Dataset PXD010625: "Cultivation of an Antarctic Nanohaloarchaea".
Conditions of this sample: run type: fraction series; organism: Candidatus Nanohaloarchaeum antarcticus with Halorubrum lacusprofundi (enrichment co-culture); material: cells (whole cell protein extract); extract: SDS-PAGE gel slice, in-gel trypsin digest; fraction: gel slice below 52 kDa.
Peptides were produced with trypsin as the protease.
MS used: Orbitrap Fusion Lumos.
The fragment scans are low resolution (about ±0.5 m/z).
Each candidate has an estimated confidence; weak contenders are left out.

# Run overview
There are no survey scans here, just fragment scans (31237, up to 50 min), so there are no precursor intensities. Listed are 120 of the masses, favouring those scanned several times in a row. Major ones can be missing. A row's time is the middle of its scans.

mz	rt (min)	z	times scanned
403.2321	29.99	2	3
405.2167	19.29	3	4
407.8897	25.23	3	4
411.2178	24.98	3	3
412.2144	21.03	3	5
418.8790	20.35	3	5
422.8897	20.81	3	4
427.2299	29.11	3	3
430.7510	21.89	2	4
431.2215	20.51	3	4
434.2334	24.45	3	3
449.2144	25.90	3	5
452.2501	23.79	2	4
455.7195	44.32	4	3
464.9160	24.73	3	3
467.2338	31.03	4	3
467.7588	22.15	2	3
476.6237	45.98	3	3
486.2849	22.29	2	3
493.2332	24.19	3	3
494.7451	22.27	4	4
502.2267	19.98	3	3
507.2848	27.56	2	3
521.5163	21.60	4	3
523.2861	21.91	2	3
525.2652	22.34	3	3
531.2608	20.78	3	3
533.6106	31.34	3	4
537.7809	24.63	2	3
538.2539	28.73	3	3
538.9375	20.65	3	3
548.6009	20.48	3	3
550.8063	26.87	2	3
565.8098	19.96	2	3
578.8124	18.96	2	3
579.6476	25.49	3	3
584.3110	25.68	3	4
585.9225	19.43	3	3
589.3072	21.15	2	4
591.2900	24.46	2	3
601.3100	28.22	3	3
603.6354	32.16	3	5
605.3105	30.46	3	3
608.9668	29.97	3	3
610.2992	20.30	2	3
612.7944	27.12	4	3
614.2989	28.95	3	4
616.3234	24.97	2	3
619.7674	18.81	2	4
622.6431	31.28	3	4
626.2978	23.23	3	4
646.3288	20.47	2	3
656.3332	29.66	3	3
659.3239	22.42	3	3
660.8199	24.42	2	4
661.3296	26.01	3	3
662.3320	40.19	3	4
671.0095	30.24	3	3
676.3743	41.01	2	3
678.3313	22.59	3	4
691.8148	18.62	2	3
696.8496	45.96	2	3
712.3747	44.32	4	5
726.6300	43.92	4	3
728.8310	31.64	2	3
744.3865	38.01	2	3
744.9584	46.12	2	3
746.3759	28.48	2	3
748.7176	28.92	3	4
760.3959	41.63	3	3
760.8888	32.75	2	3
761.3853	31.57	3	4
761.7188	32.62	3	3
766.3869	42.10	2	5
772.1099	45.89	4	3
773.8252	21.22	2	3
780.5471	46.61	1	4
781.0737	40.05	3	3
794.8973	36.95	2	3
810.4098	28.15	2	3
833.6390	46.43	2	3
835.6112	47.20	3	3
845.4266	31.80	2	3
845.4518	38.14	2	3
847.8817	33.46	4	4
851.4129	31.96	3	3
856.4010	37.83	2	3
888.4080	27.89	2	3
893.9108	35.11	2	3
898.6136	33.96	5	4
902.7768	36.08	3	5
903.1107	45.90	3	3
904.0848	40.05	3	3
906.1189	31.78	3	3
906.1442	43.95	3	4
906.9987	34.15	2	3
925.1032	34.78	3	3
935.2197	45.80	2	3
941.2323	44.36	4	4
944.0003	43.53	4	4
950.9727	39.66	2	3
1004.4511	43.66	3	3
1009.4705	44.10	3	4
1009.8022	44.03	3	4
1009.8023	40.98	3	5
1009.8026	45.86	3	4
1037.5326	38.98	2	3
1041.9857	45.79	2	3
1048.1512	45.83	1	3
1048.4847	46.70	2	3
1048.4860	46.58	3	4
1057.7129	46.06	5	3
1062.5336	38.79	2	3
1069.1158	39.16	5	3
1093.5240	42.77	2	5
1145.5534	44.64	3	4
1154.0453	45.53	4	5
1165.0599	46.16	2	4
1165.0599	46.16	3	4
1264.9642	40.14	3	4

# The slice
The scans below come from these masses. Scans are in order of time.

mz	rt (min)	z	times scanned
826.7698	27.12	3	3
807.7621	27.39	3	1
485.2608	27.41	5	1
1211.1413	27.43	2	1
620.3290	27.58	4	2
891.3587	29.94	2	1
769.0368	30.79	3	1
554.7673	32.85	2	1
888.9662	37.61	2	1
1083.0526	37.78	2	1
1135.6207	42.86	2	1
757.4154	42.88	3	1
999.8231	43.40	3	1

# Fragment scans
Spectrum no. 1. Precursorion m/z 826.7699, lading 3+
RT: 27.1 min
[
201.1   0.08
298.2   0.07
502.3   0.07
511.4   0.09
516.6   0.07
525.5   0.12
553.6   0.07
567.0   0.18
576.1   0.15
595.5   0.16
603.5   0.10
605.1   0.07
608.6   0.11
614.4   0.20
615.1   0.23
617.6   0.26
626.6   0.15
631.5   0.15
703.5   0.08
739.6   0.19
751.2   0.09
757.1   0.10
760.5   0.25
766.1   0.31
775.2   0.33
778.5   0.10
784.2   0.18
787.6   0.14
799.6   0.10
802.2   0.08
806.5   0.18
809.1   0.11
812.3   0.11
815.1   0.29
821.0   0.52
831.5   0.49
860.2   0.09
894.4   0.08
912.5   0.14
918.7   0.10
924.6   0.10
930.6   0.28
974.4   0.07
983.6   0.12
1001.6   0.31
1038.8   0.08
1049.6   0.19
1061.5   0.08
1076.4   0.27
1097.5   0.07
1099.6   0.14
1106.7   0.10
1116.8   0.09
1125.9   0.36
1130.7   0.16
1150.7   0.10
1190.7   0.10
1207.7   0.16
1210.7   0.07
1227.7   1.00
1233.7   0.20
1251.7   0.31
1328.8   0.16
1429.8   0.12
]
First choice: EVVEE[Carbamidomethyl]RLHTTPEAVAELNTRK, probability 35% or EVVE[Carbamidomethyl]ERLHTTPEAVAELNTRK, probability 35%
These differ only in where the modification sits.
Assigned peaks (first sequence):
mz,ion
1227.7,y11
821.0,prec-H2O^3+
831.5,y7
1125.9,y19^2+
775.2,b13^2+
766.1,b13-H2O^2+
1001.6,y9
1251.7,b10
930.6,y8
1076.4,y18^2+
760.5,y6
1233.7,b10-H2O
614.4,y11^2+ or y5-NH3
1049.6,b8
739.6,b12^2+
1328.8,y12
1130.7,y10
626.6,b10^2+
631.5,y5
576.1,b9^2+
912.5,b7
983.6,y9-H2O
525.5,b8^2+
1429.8,y13
918.7,y16^2+
1150.7,b9
924.6,b16^2+
1116.8,y19-H2O^2+
860.2,b15^2+
201.1,a2
894.4,b7-H2O
1210.7,y11-NH3

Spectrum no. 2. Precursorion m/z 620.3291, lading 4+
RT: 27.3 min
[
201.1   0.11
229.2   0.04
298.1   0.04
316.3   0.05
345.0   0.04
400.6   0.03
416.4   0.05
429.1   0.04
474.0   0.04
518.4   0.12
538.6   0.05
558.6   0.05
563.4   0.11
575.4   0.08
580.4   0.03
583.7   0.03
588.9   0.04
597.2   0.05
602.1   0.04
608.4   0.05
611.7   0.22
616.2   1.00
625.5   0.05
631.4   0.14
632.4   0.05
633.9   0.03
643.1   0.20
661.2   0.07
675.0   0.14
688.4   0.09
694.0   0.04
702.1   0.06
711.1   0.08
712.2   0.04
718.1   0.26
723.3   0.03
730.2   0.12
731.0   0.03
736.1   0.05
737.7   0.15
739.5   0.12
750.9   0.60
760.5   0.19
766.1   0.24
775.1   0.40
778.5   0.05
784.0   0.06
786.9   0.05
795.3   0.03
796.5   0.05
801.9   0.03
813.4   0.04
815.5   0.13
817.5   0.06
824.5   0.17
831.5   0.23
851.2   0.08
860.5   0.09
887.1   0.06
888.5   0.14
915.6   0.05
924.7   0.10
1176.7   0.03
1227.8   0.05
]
First choice: EVVEE[Carbamidomethyl]RLHTTPEAVAELNTRK, probability 20% or EVVE[Carbamidomethyl]ERLHTTPEAVAELNTRK, probability 20% or [Carbamidomethyl]-EVVEERLHTTPEAVAELNTRK, probability 15% or EVVEERLH[Carbamidomethyl]TTPEAVAELNTRK, probability 10%
These differ only in where the modification sits.
Assigned peaks (first sequence):
mz,ion
616.2,prec-H2O^4+
750.9,y19^3+
775.1,b13^2+
718.1,y18^3+
766.1,b13-H2O^2+
831.5,y7
643.1,b5
760.5,y6
824.5,b14^2+
631.4,y5
675.0,b11^2+ or y17^3+
815.5,b14-H2O^2+
739.5,b12^2+
518.4,y4
201.1,a2
924.7,b16^2+
851.2,b15-H2O^2+
632.4,y5 13C
1227.8,y11
416.4,y7^2+
316.3,y5^2+
813.4,y7-H2O
229.2,b2

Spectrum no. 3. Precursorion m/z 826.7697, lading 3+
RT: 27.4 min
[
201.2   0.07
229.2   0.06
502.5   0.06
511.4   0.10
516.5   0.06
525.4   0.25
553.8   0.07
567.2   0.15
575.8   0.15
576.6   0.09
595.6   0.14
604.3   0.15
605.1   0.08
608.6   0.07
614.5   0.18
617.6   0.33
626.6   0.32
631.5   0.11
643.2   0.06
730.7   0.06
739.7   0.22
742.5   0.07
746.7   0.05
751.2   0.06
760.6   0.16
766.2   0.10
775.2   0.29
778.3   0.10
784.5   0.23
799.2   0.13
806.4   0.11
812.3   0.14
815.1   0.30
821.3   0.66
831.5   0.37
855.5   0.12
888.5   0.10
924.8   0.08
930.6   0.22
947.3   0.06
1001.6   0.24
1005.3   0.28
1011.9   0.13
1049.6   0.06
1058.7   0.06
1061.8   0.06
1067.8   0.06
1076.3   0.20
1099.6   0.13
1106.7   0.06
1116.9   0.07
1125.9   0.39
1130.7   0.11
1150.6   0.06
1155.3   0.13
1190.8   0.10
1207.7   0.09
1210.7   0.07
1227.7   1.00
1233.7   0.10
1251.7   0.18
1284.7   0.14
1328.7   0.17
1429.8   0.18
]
First choice: EVVEERLH[Carbamidomethyl]TTPEAVAELNTRK, probability 85%
Assigned peaks:
mz,ion
1227.7,y11
1125.9,y19^2+
831.5,y7
617.6,b10-H2O^2+
626.6,b10^2+
775.2,b13^2+
525.4,b8^2+
1001.6,y9
739.7,b12^2+
930.6,y8
1076.3,y18^2+
1251.7,b10
1429.8,y13
614.5,y11^2+
1328.7,y12
760.6,y6
575.8,b9^2+
812.3,y14^2+
1011.9,y17^2+
855.5,b7
1130.7,y10
631.5,y5
1233.7,b10-H2O
766.2,b13-H2O^2+
924.8,b16^2+
201.2,a2
1210.7,y11-NH3
947.3,y16^2+
229.2,b2
1150.6,b9
1049.6,b8

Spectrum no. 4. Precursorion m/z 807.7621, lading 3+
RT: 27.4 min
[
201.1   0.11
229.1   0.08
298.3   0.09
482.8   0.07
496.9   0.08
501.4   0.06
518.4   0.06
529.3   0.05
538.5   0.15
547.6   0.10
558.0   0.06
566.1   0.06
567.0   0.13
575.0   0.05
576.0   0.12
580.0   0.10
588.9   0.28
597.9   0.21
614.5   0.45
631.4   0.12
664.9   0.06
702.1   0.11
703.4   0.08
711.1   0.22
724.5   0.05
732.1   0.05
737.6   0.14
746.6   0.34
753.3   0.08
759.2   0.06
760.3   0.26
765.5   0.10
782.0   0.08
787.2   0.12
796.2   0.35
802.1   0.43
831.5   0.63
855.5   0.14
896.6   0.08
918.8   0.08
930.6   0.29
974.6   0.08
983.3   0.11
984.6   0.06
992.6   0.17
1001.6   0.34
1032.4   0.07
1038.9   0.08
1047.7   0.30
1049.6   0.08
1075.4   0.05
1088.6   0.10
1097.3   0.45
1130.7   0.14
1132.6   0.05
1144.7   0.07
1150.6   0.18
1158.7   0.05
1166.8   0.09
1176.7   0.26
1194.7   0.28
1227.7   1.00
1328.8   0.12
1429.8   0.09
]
Against scan 3, the neutral mass is about 57.02 Da lighter. The peaks in common include that scan's y7, y8, y9, y10, y11, y11^2+, y12 and y13. Shifted by that mass, divided by the ion's charge: that scan's b8 to 992.6, b8^2+ to 496.9, b9^2+ to 547.6, b10 to 1194.7, b12^2+ to 711.1.
First choice: EVVEERLHTTPEAVAELNTRK, probability 99%
Assigned peaks:
mz,ion
1227.7,y11
831.5,y7
614.5,y11^2+
1097.3,y19^2+
802.1,prec-H2O^3+
796.2,b14^2+
1001.6,y9
746.6,b13^2+
1047.7,y18^2+
930.6,y8
588.9,b10-H2O^2+
1194.7,b10
1176.7,b10-H2O
711.1,b12^2+
597.9,b10^2+ or b16^3+
992.6,b8
855.5,b7
1130.7,y10
737.6,b13-H2O^2+
1328.8,y12
631.4,y5
983.3,y17^2+
702.1,b12-H2O^2+
201.1,a2
547.6,b9^2+
1429.8,y13
229.1,b2
496.9,b8^2+
918.8,y16^2+
566.1,y10^2+
518.4,y4
984.6,y9-NH3
664.9,y12^2+
724.5,b6-H2O

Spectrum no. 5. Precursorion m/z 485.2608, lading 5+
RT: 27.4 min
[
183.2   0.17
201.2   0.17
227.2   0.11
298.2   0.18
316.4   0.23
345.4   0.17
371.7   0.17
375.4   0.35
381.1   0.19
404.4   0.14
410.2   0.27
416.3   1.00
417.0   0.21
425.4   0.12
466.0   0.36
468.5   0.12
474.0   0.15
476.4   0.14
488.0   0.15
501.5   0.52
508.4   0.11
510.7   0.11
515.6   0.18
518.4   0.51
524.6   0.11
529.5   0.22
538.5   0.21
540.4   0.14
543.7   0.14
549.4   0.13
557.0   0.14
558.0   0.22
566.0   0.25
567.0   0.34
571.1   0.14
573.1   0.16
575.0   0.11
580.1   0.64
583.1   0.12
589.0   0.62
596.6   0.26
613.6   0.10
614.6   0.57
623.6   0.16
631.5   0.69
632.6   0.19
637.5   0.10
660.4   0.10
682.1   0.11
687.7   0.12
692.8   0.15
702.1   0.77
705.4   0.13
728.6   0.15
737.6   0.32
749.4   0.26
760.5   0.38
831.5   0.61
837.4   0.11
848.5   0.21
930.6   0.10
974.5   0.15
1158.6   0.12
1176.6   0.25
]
First choice: EVVEERLHTTPEAVAELNTRK picked at isotope +1, probability 99%
Assigned peaks:
mz,ion
416.3,y7^2+
702.1,b12-H2O^2+
631.5,y5
589.0,b10-H2O^2+
831.5,y7
614.6,y11^2+
501.5,y9^2+
518.4,y4
760.5,y6
466.0,y8^2+
737.6,b13-H2O^2+
410.2,y11^3+
1176.6,b10-H2O
566.0,y10^2+
316.4,y5^2+
632.6,y5 13C
201.2,a2
404.4,y3
837.4,b7-H2O
637.5,b11-H2O^2+
930.6,y8

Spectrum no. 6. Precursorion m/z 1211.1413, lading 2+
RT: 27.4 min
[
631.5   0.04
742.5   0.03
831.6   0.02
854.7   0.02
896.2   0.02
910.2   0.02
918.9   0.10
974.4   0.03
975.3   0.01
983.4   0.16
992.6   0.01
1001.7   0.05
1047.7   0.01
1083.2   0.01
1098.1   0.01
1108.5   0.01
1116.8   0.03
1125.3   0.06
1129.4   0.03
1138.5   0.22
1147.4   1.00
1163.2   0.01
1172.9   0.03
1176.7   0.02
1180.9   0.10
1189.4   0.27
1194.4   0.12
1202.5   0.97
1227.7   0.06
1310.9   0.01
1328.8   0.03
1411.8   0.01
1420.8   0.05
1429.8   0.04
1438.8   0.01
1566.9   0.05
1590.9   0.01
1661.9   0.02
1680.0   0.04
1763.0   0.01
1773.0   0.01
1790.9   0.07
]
Same neutral mass as scan 4, at another charge and at about the same time. Recurring here: that scan's y5, y7, y9, y11, y12, y13, y16^2+ and y17^2+.
First choice: EVVEERLHTTPEAVAELNTRK, probability 99%
Assigned peaks:
mz,ion
1202.5,prec-H2O^2+
983.4,y17^2+
918.9,y16^2+
1790.9,b16
1227.7,y11
1420.8,b12
1001.7,y9
1566.9,y14
631.5,y5
1680.0,y15
1429.8,y13
1328.8,y12
1176.7,b10-H2O
831.6,y7
1590.9,b14
992.6,b8
1773.0,b16-H2O
1411.8,y13-H2O

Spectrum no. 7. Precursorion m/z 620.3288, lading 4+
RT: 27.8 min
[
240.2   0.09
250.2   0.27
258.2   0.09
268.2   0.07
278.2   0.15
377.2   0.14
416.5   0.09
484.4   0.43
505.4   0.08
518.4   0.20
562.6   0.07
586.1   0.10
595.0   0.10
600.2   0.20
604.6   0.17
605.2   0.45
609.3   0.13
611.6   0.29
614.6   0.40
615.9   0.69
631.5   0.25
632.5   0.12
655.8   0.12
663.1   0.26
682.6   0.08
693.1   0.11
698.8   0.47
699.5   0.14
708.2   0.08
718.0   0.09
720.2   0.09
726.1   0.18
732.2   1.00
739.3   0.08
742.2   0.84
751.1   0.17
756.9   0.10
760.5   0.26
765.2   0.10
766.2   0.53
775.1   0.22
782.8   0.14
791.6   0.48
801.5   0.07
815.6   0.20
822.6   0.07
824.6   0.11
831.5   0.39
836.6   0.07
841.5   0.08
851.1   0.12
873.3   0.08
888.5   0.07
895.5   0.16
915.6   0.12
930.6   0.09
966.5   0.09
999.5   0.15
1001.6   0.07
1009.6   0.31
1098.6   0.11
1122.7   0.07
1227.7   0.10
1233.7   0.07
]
First choice: EVVEERLH[Carbamidomethyl]TTPEAVAELNTRK, probability 25% or E[Carbamidomethyl]VVEERLHTTPEAVAELNTRK, probability 20% or EVVEE[Carbamidomethyl]RLHTTPEAVAELNTRK, probability 10% or EVVE[Carbamidomethyl]ERLHTTPEAVAELNTRK, probability 10%
These differ only in where the modification sits.
Assigned peaks (first sequence):
mz,ion
615.9,prec-H2O^4+
766.2,b13-H2O^2+
614.6,y11^2+
831.5,y7
760.5,y6
631.5,y5
775.1,b13^2+
518.4,y4
815.6,b14-H2O^2+
751.1,y19^3+
915.6,b16-H2O^2+
632.5,y5 13C
851.1,b15-H2O^2+
824.6,b14^2+
1227.7,y11
416.5,y7^2+
718.0,y18^3+
930.6,y8
1233.7,b10-H2O
1001.6,y9
1122.7,a9

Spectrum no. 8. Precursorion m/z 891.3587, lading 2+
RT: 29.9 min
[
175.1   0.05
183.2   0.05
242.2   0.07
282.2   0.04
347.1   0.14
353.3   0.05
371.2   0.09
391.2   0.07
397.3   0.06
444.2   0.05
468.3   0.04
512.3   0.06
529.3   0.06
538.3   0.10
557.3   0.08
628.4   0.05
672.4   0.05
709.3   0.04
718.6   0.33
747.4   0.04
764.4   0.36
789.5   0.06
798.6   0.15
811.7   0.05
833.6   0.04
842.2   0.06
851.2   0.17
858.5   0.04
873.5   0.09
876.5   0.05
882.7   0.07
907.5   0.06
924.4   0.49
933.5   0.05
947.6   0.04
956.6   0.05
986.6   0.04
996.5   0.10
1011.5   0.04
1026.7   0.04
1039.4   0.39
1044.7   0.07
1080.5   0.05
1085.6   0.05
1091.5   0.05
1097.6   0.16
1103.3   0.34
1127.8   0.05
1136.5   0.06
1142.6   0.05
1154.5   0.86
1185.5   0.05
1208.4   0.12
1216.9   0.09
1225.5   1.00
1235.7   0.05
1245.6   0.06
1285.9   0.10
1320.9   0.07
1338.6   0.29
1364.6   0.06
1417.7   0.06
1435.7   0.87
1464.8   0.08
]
First choice: ADC[Carbamidomethyl]PLADDC[Carbamidomethyl]PEFSER, probability 99%
Assigned peaks:
mz,ion
1225.5,y10
1435.7,y12
1154.5,y9
924.4,y7
1039.4,y8
764.4,y6
718.6,y12^2+
1338.6,y11
798.6,y13^2+
347.1,b3
1208.4,y10-NH3
538.3,y4
557.3,b5
391.2,y3
907.5,y7-NH3
1136.5,y9-H2O
529.3,a5
1417.7,y12-H2O
175.1,y1
444.2,b4
628.4,b6
747.4,y6-NH3

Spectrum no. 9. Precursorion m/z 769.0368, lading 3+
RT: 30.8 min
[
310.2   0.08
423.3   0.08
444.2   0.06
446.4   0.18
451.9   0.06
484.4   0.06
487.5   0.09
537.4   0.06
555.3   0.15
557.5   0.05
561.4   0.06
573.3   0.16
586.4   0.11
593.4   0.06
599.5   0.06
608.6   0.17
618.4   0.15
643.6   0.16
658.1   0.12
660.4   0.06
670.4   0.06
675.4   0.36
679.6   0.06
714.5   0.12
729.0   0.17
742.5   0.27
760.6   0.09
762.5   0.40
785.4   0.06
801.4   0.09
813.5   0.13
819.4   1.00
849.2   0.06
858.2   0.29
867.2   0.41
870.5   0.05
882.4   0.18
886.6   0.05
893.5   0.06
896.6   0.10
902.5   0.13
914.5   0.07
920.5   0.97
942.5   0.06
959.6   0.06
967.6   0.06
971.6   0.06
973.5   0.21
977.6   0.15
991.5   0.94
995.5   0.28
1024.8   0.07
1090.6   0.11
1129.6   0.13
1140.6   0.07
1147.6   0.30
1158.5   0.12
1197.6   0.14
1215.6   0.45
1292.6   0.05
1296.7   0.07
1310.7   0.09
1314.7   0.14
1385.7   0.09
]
First choice: EKDEAPPDLYGVATGSGGDALSR, probability 99%
Assigned peaks:
mz,ion
819.4,y9
920.5,y10
991.5,y11
1215.6,b11
867.2,y18^2+
762.5,y8
675.4,y7
1147.6,y13
858.2,y18-H2O^2+
995.5,b9
973.5,y11-H2O
446.4,y4
882.4,b8
608.6,b11^2+
573.3,b5
555.3,b5-H2O
618.4,y6
977.6,b9-H2O
1197.6,b11-H2O
1314.7,b12
1129.6,y13-H2O
902.5,y19^2+ or y10-H2O
1158.5,b10
658.1,b12^2+
1090.6,y12
487.5,y11-H2O^2+
1310.7,y14
801.4,y9-H2O
1385.7,b13
1024.8,y21^2+
1296.7,b12-H2O
1140.6,b10-H2O
599.5,b11-H2O^2+
893.5,y19-H2O^2+
561.4,y5
484.4,b4-H2O
670.4,b6

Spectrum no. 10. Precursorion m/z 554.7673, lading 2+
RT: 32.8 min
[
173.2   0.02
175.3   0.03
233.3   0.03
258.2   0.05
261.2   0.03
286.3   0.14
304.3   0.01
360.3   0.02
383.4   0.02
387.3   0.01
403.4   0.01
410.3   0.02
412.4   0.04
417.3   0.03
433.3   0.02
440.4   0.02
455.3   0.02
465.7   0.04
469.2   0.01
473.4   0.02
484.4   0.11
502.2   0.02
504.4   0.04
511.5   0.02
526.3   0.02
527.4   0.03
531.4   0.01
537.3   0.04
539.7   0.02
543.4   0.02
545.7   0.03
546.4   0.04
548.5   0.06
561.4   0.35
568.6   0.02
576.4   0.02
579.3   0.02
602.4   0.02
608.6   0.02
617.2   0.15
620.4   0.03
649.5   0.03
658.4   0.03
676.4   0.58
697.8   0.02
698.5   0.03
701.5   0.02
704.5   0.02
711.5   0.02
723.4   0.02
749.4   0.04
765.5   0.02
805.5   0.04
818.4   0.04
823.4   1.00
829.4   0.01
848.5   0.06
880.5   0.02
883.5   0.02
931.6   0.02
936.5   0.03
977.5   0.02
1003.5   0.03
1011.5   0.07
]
First choice: DGLFDGSLER, probability 99%
Assigned peaks:
mz,ion
823.4,y7
676.4,y6
561.4,y5
286.3,b3
548.5,b5
258.2,a3
412.4,y7^2+
504.4,y4
936.5,y8
658.4,y6-H2O
175.3,y1
417.3,y3
173.2,b2
433.3,b4
304.3,y2

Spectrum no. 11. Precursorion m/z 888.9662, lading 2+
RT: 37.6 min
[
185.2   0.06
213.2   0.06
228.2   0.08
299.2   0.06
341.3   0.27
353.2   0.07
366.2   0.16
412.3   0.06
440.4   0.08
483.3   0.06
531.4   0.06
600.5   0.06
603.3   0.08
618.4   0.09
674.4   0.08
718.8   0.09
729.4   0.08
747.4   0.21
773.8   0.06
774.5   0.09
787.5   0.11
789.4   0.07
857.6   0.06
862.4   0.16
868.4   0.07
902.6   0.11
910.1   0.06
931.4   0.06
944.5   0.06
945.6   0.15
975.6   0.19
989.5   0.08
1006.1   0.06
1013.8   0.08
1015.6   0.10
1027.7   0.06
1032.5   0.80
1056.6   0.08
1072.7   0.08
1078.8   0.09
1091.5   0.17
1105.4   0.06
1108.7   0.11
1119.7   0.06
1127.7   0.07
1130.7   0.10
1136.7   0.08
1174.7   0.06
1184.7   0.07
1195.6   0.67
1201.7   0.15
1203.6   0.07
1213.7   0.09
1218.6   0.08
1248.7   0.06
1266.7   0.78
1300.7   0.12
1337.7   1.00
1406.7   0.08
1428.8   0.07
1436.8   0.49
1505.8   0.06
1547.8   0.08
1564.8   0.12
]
First choice: IVQVAAYGLDESWLGR, probability 99%
Assigned peaks:
mz,ion
1337.7,y12
1032.5,y9
1266.7,y11
1195.6,y10
1436.8,y13
341.3,b3
747.4,y6
975.6,y8
862.4,y7
1564.8,y14
1015.6,y9-NH3
618.4,y5
718.8,y13^2+
1218.6,a12
1547.8,y14-NH3
440.4,b4
729.4,y6-H2O
185.2,a2
1248.7,y11-H2O
213.2,b2
412.3,a4
531.4,y4
483.3,a5

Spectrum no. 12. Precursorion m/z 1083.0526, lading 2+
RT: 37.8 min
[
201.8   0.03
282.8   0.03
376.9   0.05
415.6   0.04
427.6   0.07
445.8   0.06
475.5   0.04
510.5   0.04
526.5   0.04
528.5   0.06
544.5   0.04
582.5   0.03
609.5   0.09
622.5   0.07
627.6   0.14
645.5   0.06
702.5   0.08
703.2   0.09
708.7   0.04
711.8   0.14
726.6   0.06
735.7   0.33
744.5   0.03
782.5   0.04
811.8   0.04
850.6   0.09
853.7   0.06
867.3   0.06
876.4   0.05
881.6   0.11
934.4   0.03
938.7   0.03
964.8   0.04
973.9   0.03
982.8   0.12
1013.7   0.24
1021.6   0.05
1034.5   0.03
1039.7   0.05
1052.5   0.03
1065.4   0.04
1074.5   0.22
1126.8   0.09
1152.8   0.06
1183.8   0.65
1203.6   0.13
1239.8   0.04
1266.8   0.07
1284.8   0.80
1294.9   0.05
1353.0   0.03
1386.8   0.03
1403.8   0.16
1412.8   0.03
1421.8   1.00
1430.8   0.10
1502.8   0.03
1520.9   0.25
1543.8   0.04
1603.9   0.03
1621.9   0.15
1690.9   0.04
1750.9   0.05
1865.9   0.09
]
First choice: VTVDETVHTGIYDLFVNSR, probability 99%
Assigned peaks:
mz,ion
1421.8,y12
1284.8,y11
1183.8,y10
735.7,y6
1520.9,y13
1013.7,y8
1074.5,prec-H2O^2+
1403.8,y12-H2O
1621.9,y14
711.8,y12^2+
627.6,b6-H2O
982.8,b9
881.6,b8
1430.8,b13
1126.8,y9
850.6,y7
1865.9,y16
1266.8,y11-H2O
622.5,y5
1152.8,b11
726.6,b7-H2O
853.7,a8
645.5,b6
1750.9,y15
1039.7,b10
1021.6,b10-H2O
475.5,y4
1543.8,b14
415.6,b4
811.8,y14^2+
964.8,b9-H2O
544.5,b5
1690.9,b15
526.5,b5-H2O
1502.8,y13-H2O
744.5,b7
1412.8,b13-H2O
1603.9,y14-H2O

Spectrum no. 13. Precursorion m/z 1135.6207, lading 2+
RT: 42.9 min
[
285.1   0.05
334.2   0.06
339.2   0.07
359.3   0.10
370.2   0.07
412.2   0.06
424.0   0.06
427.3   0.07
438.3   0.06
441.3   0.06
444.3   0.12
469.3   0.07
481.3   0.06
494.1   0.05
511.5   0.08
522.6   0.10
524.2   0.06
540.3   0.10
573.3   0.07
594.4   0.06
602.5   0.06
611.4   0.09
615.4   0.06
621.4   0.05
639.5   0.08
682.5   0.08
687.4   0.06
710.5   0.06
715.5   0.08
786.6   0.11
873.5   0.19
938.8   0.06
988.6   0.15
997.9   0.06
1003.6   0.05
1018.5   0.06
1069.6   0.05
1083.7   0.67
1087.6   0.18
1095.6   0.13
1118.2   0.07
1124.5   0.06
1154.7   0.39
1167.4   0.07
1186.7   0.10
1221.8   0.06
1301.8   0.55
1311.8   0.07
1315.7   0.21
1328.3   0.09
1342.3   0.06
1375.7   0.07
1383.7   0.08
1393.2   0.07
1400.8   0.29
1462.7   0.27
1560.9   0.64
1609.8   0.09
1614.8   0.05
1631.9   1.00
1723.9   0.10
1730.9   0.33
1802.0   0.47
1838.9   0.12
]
First choice: LAQGVAVAC[Carbamidomethyl]VFAPSLALAGDLAR, probability 98%
Assigned peaks:
mz,ion
1631.9,y16
1083.7,y11
1560.9,y15
1301.8,y13
1802.0,y18
1154.7,y12
1730.9,y17
1400.8,y14
786.6,y8
359.3,y3
540.3,b6
611.4,a7
1383.7,y14-NH3
682.5,a8
715.5,y7
639.5,b7
370.2,b4
469.3,b5
441.3,a5
710.5,b8
602.5,y6
1614.8,y16-NH3
285.1,a3
621.4,b7-H2O

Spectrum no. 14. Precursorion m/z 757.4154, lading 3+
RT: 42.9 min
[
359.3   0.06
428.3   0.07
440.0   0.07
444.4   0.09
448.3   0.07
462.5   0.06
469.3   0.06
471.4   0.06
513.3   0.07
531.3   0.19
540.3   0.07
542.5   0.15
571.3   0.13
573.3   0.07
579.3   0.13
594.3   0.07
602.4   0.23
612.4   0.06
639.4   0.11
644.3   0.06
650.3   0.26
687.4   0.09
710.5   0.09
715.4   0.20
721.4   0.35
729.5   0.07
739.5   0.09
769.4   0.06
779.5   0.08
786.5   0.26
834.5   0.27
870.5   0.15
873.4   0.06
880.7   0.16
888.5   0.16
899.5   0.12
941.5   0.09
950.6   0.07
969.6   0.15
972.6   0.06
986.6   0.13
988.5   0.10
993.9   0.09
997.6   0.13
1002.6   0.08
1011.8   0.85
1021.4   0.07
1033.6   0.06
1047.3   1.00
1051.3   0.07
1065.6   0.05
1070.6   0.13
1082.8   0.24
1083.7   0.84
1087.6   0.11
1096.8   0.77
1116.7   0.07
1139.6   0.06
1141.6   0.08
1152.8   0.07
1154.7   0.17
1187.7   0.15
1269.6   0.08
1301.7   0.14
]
Same neutral mass as scan 13, in a different charge state and at about the same time. The peaks in common include scan 13's b8, y3, y6, y7, y8, y11, y12 and y13.
First choice: LAQGVAVAC[Carbamidomethyl]VFAPSLALAGDLAR, probability 99%
Assigned peaks:
mz,ion
1083.7,y11
786.5,y8
602.4,y6
715.4,y7
531.3,y5
1154.7,y12
1187.7,b12
870.5,b9
542.5,y11^2+
969.6,b10
1301.7,y13
986.6,y10
1070.6,y22-NH3^2+ or y22-H2O^2+
899.5,y9
639.4,b7
710.5,b8
941.5,a10
540.3,b6
513.3,y5-H2O
594.3,b12^2+
1116.7,b11
469.3,b5
359.3,y3
1065.6,y11-H2O

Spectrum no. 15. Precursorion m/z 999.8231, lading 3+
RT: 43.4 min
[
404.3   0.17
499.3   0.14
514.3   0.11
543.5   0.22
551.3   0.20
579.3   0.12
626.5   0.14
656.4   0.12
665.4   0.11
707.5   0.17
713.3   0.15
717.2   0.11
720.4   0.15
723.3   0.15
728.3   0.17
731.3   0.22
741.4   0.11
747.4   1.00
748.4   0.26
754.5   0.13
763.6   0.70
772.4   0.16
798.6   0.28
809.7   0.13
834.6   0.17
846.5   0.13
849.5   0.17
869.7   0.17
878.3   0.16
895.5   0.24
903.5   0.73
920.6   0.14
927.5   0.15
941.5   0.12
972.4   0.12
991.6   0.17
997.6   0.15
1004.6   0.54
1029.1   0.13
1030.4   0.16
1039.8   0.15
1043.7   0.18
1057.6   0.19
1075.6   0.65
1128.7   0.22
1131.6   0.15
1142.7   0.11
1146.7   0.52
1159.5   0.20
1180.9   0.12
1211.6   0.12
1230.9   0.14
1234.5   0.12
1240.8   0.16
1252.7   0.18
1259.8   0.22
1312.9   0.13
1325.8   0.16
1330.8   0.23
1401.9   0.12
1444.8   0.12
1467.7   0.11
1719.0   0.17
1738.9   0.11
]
First choice: WSSC[Carbamidomethyl]NIFSTQDQAAAAIAATGVPVFAWK, probability 99%
Assigned peaks:
mz,ion
747.4,y6
903.5,y8
763.6,b13^2+ or y16-H2O^2+
1075.6,y10
1004.6,y9
1146.7,y11
895.5,b7
1330.8,y13
1128.7,y11-H2O
731.3,b6-NH3
1259.8,y12
551.3,y4
1057.6,y10-H2O
834.6,b15^2+
404.3,y3
772.4,y16^2+
720.4,a6
997.6,b19^2+
846.5,y7
1401.9,y14
1211.6,b10
1738.9,b16

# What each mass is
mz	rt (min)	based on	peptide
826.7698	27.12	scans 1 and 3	EVVEERLH[Carbamidomethyl]TTPEAVAELNTRK
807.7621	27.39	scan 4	EVVEERLHTTPEAVAELNTRK
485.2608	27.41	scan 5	EVVEERLHTTPEAVAELNTRK picked at isotope +1
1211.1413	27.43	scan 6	EVVEERLHTTPEAVAELNTRK
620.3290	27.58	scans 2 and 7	EVVEERLH[Carbamidomethyl]TTPEAVAELNTRK (only a guess)
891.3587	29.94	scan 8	ADC[Carbamidomethyl]PLADDC[Carbamidomethyl]PEFSER
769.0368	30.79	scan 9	EKDEAPPDLYGVATGSGGDALSR
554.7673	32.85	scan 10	DGLFDGSLER
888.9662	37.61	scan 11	IVQVAAYGLDESWLGR
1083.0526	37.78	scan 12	VTVDETVHTGIYDLFVNSR
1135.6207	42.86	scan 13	LAQGVAVAC[Carbamidomethyl]VFAPSLALAGDLAR
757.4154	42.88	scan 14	LAQGVAVAC[Carbamidomethyl]VFAPSLALAGDLAR
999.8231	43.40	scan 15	WSSC[Carbamidomethyl]NIFSTQDQAAAAIAATGVPVFAWK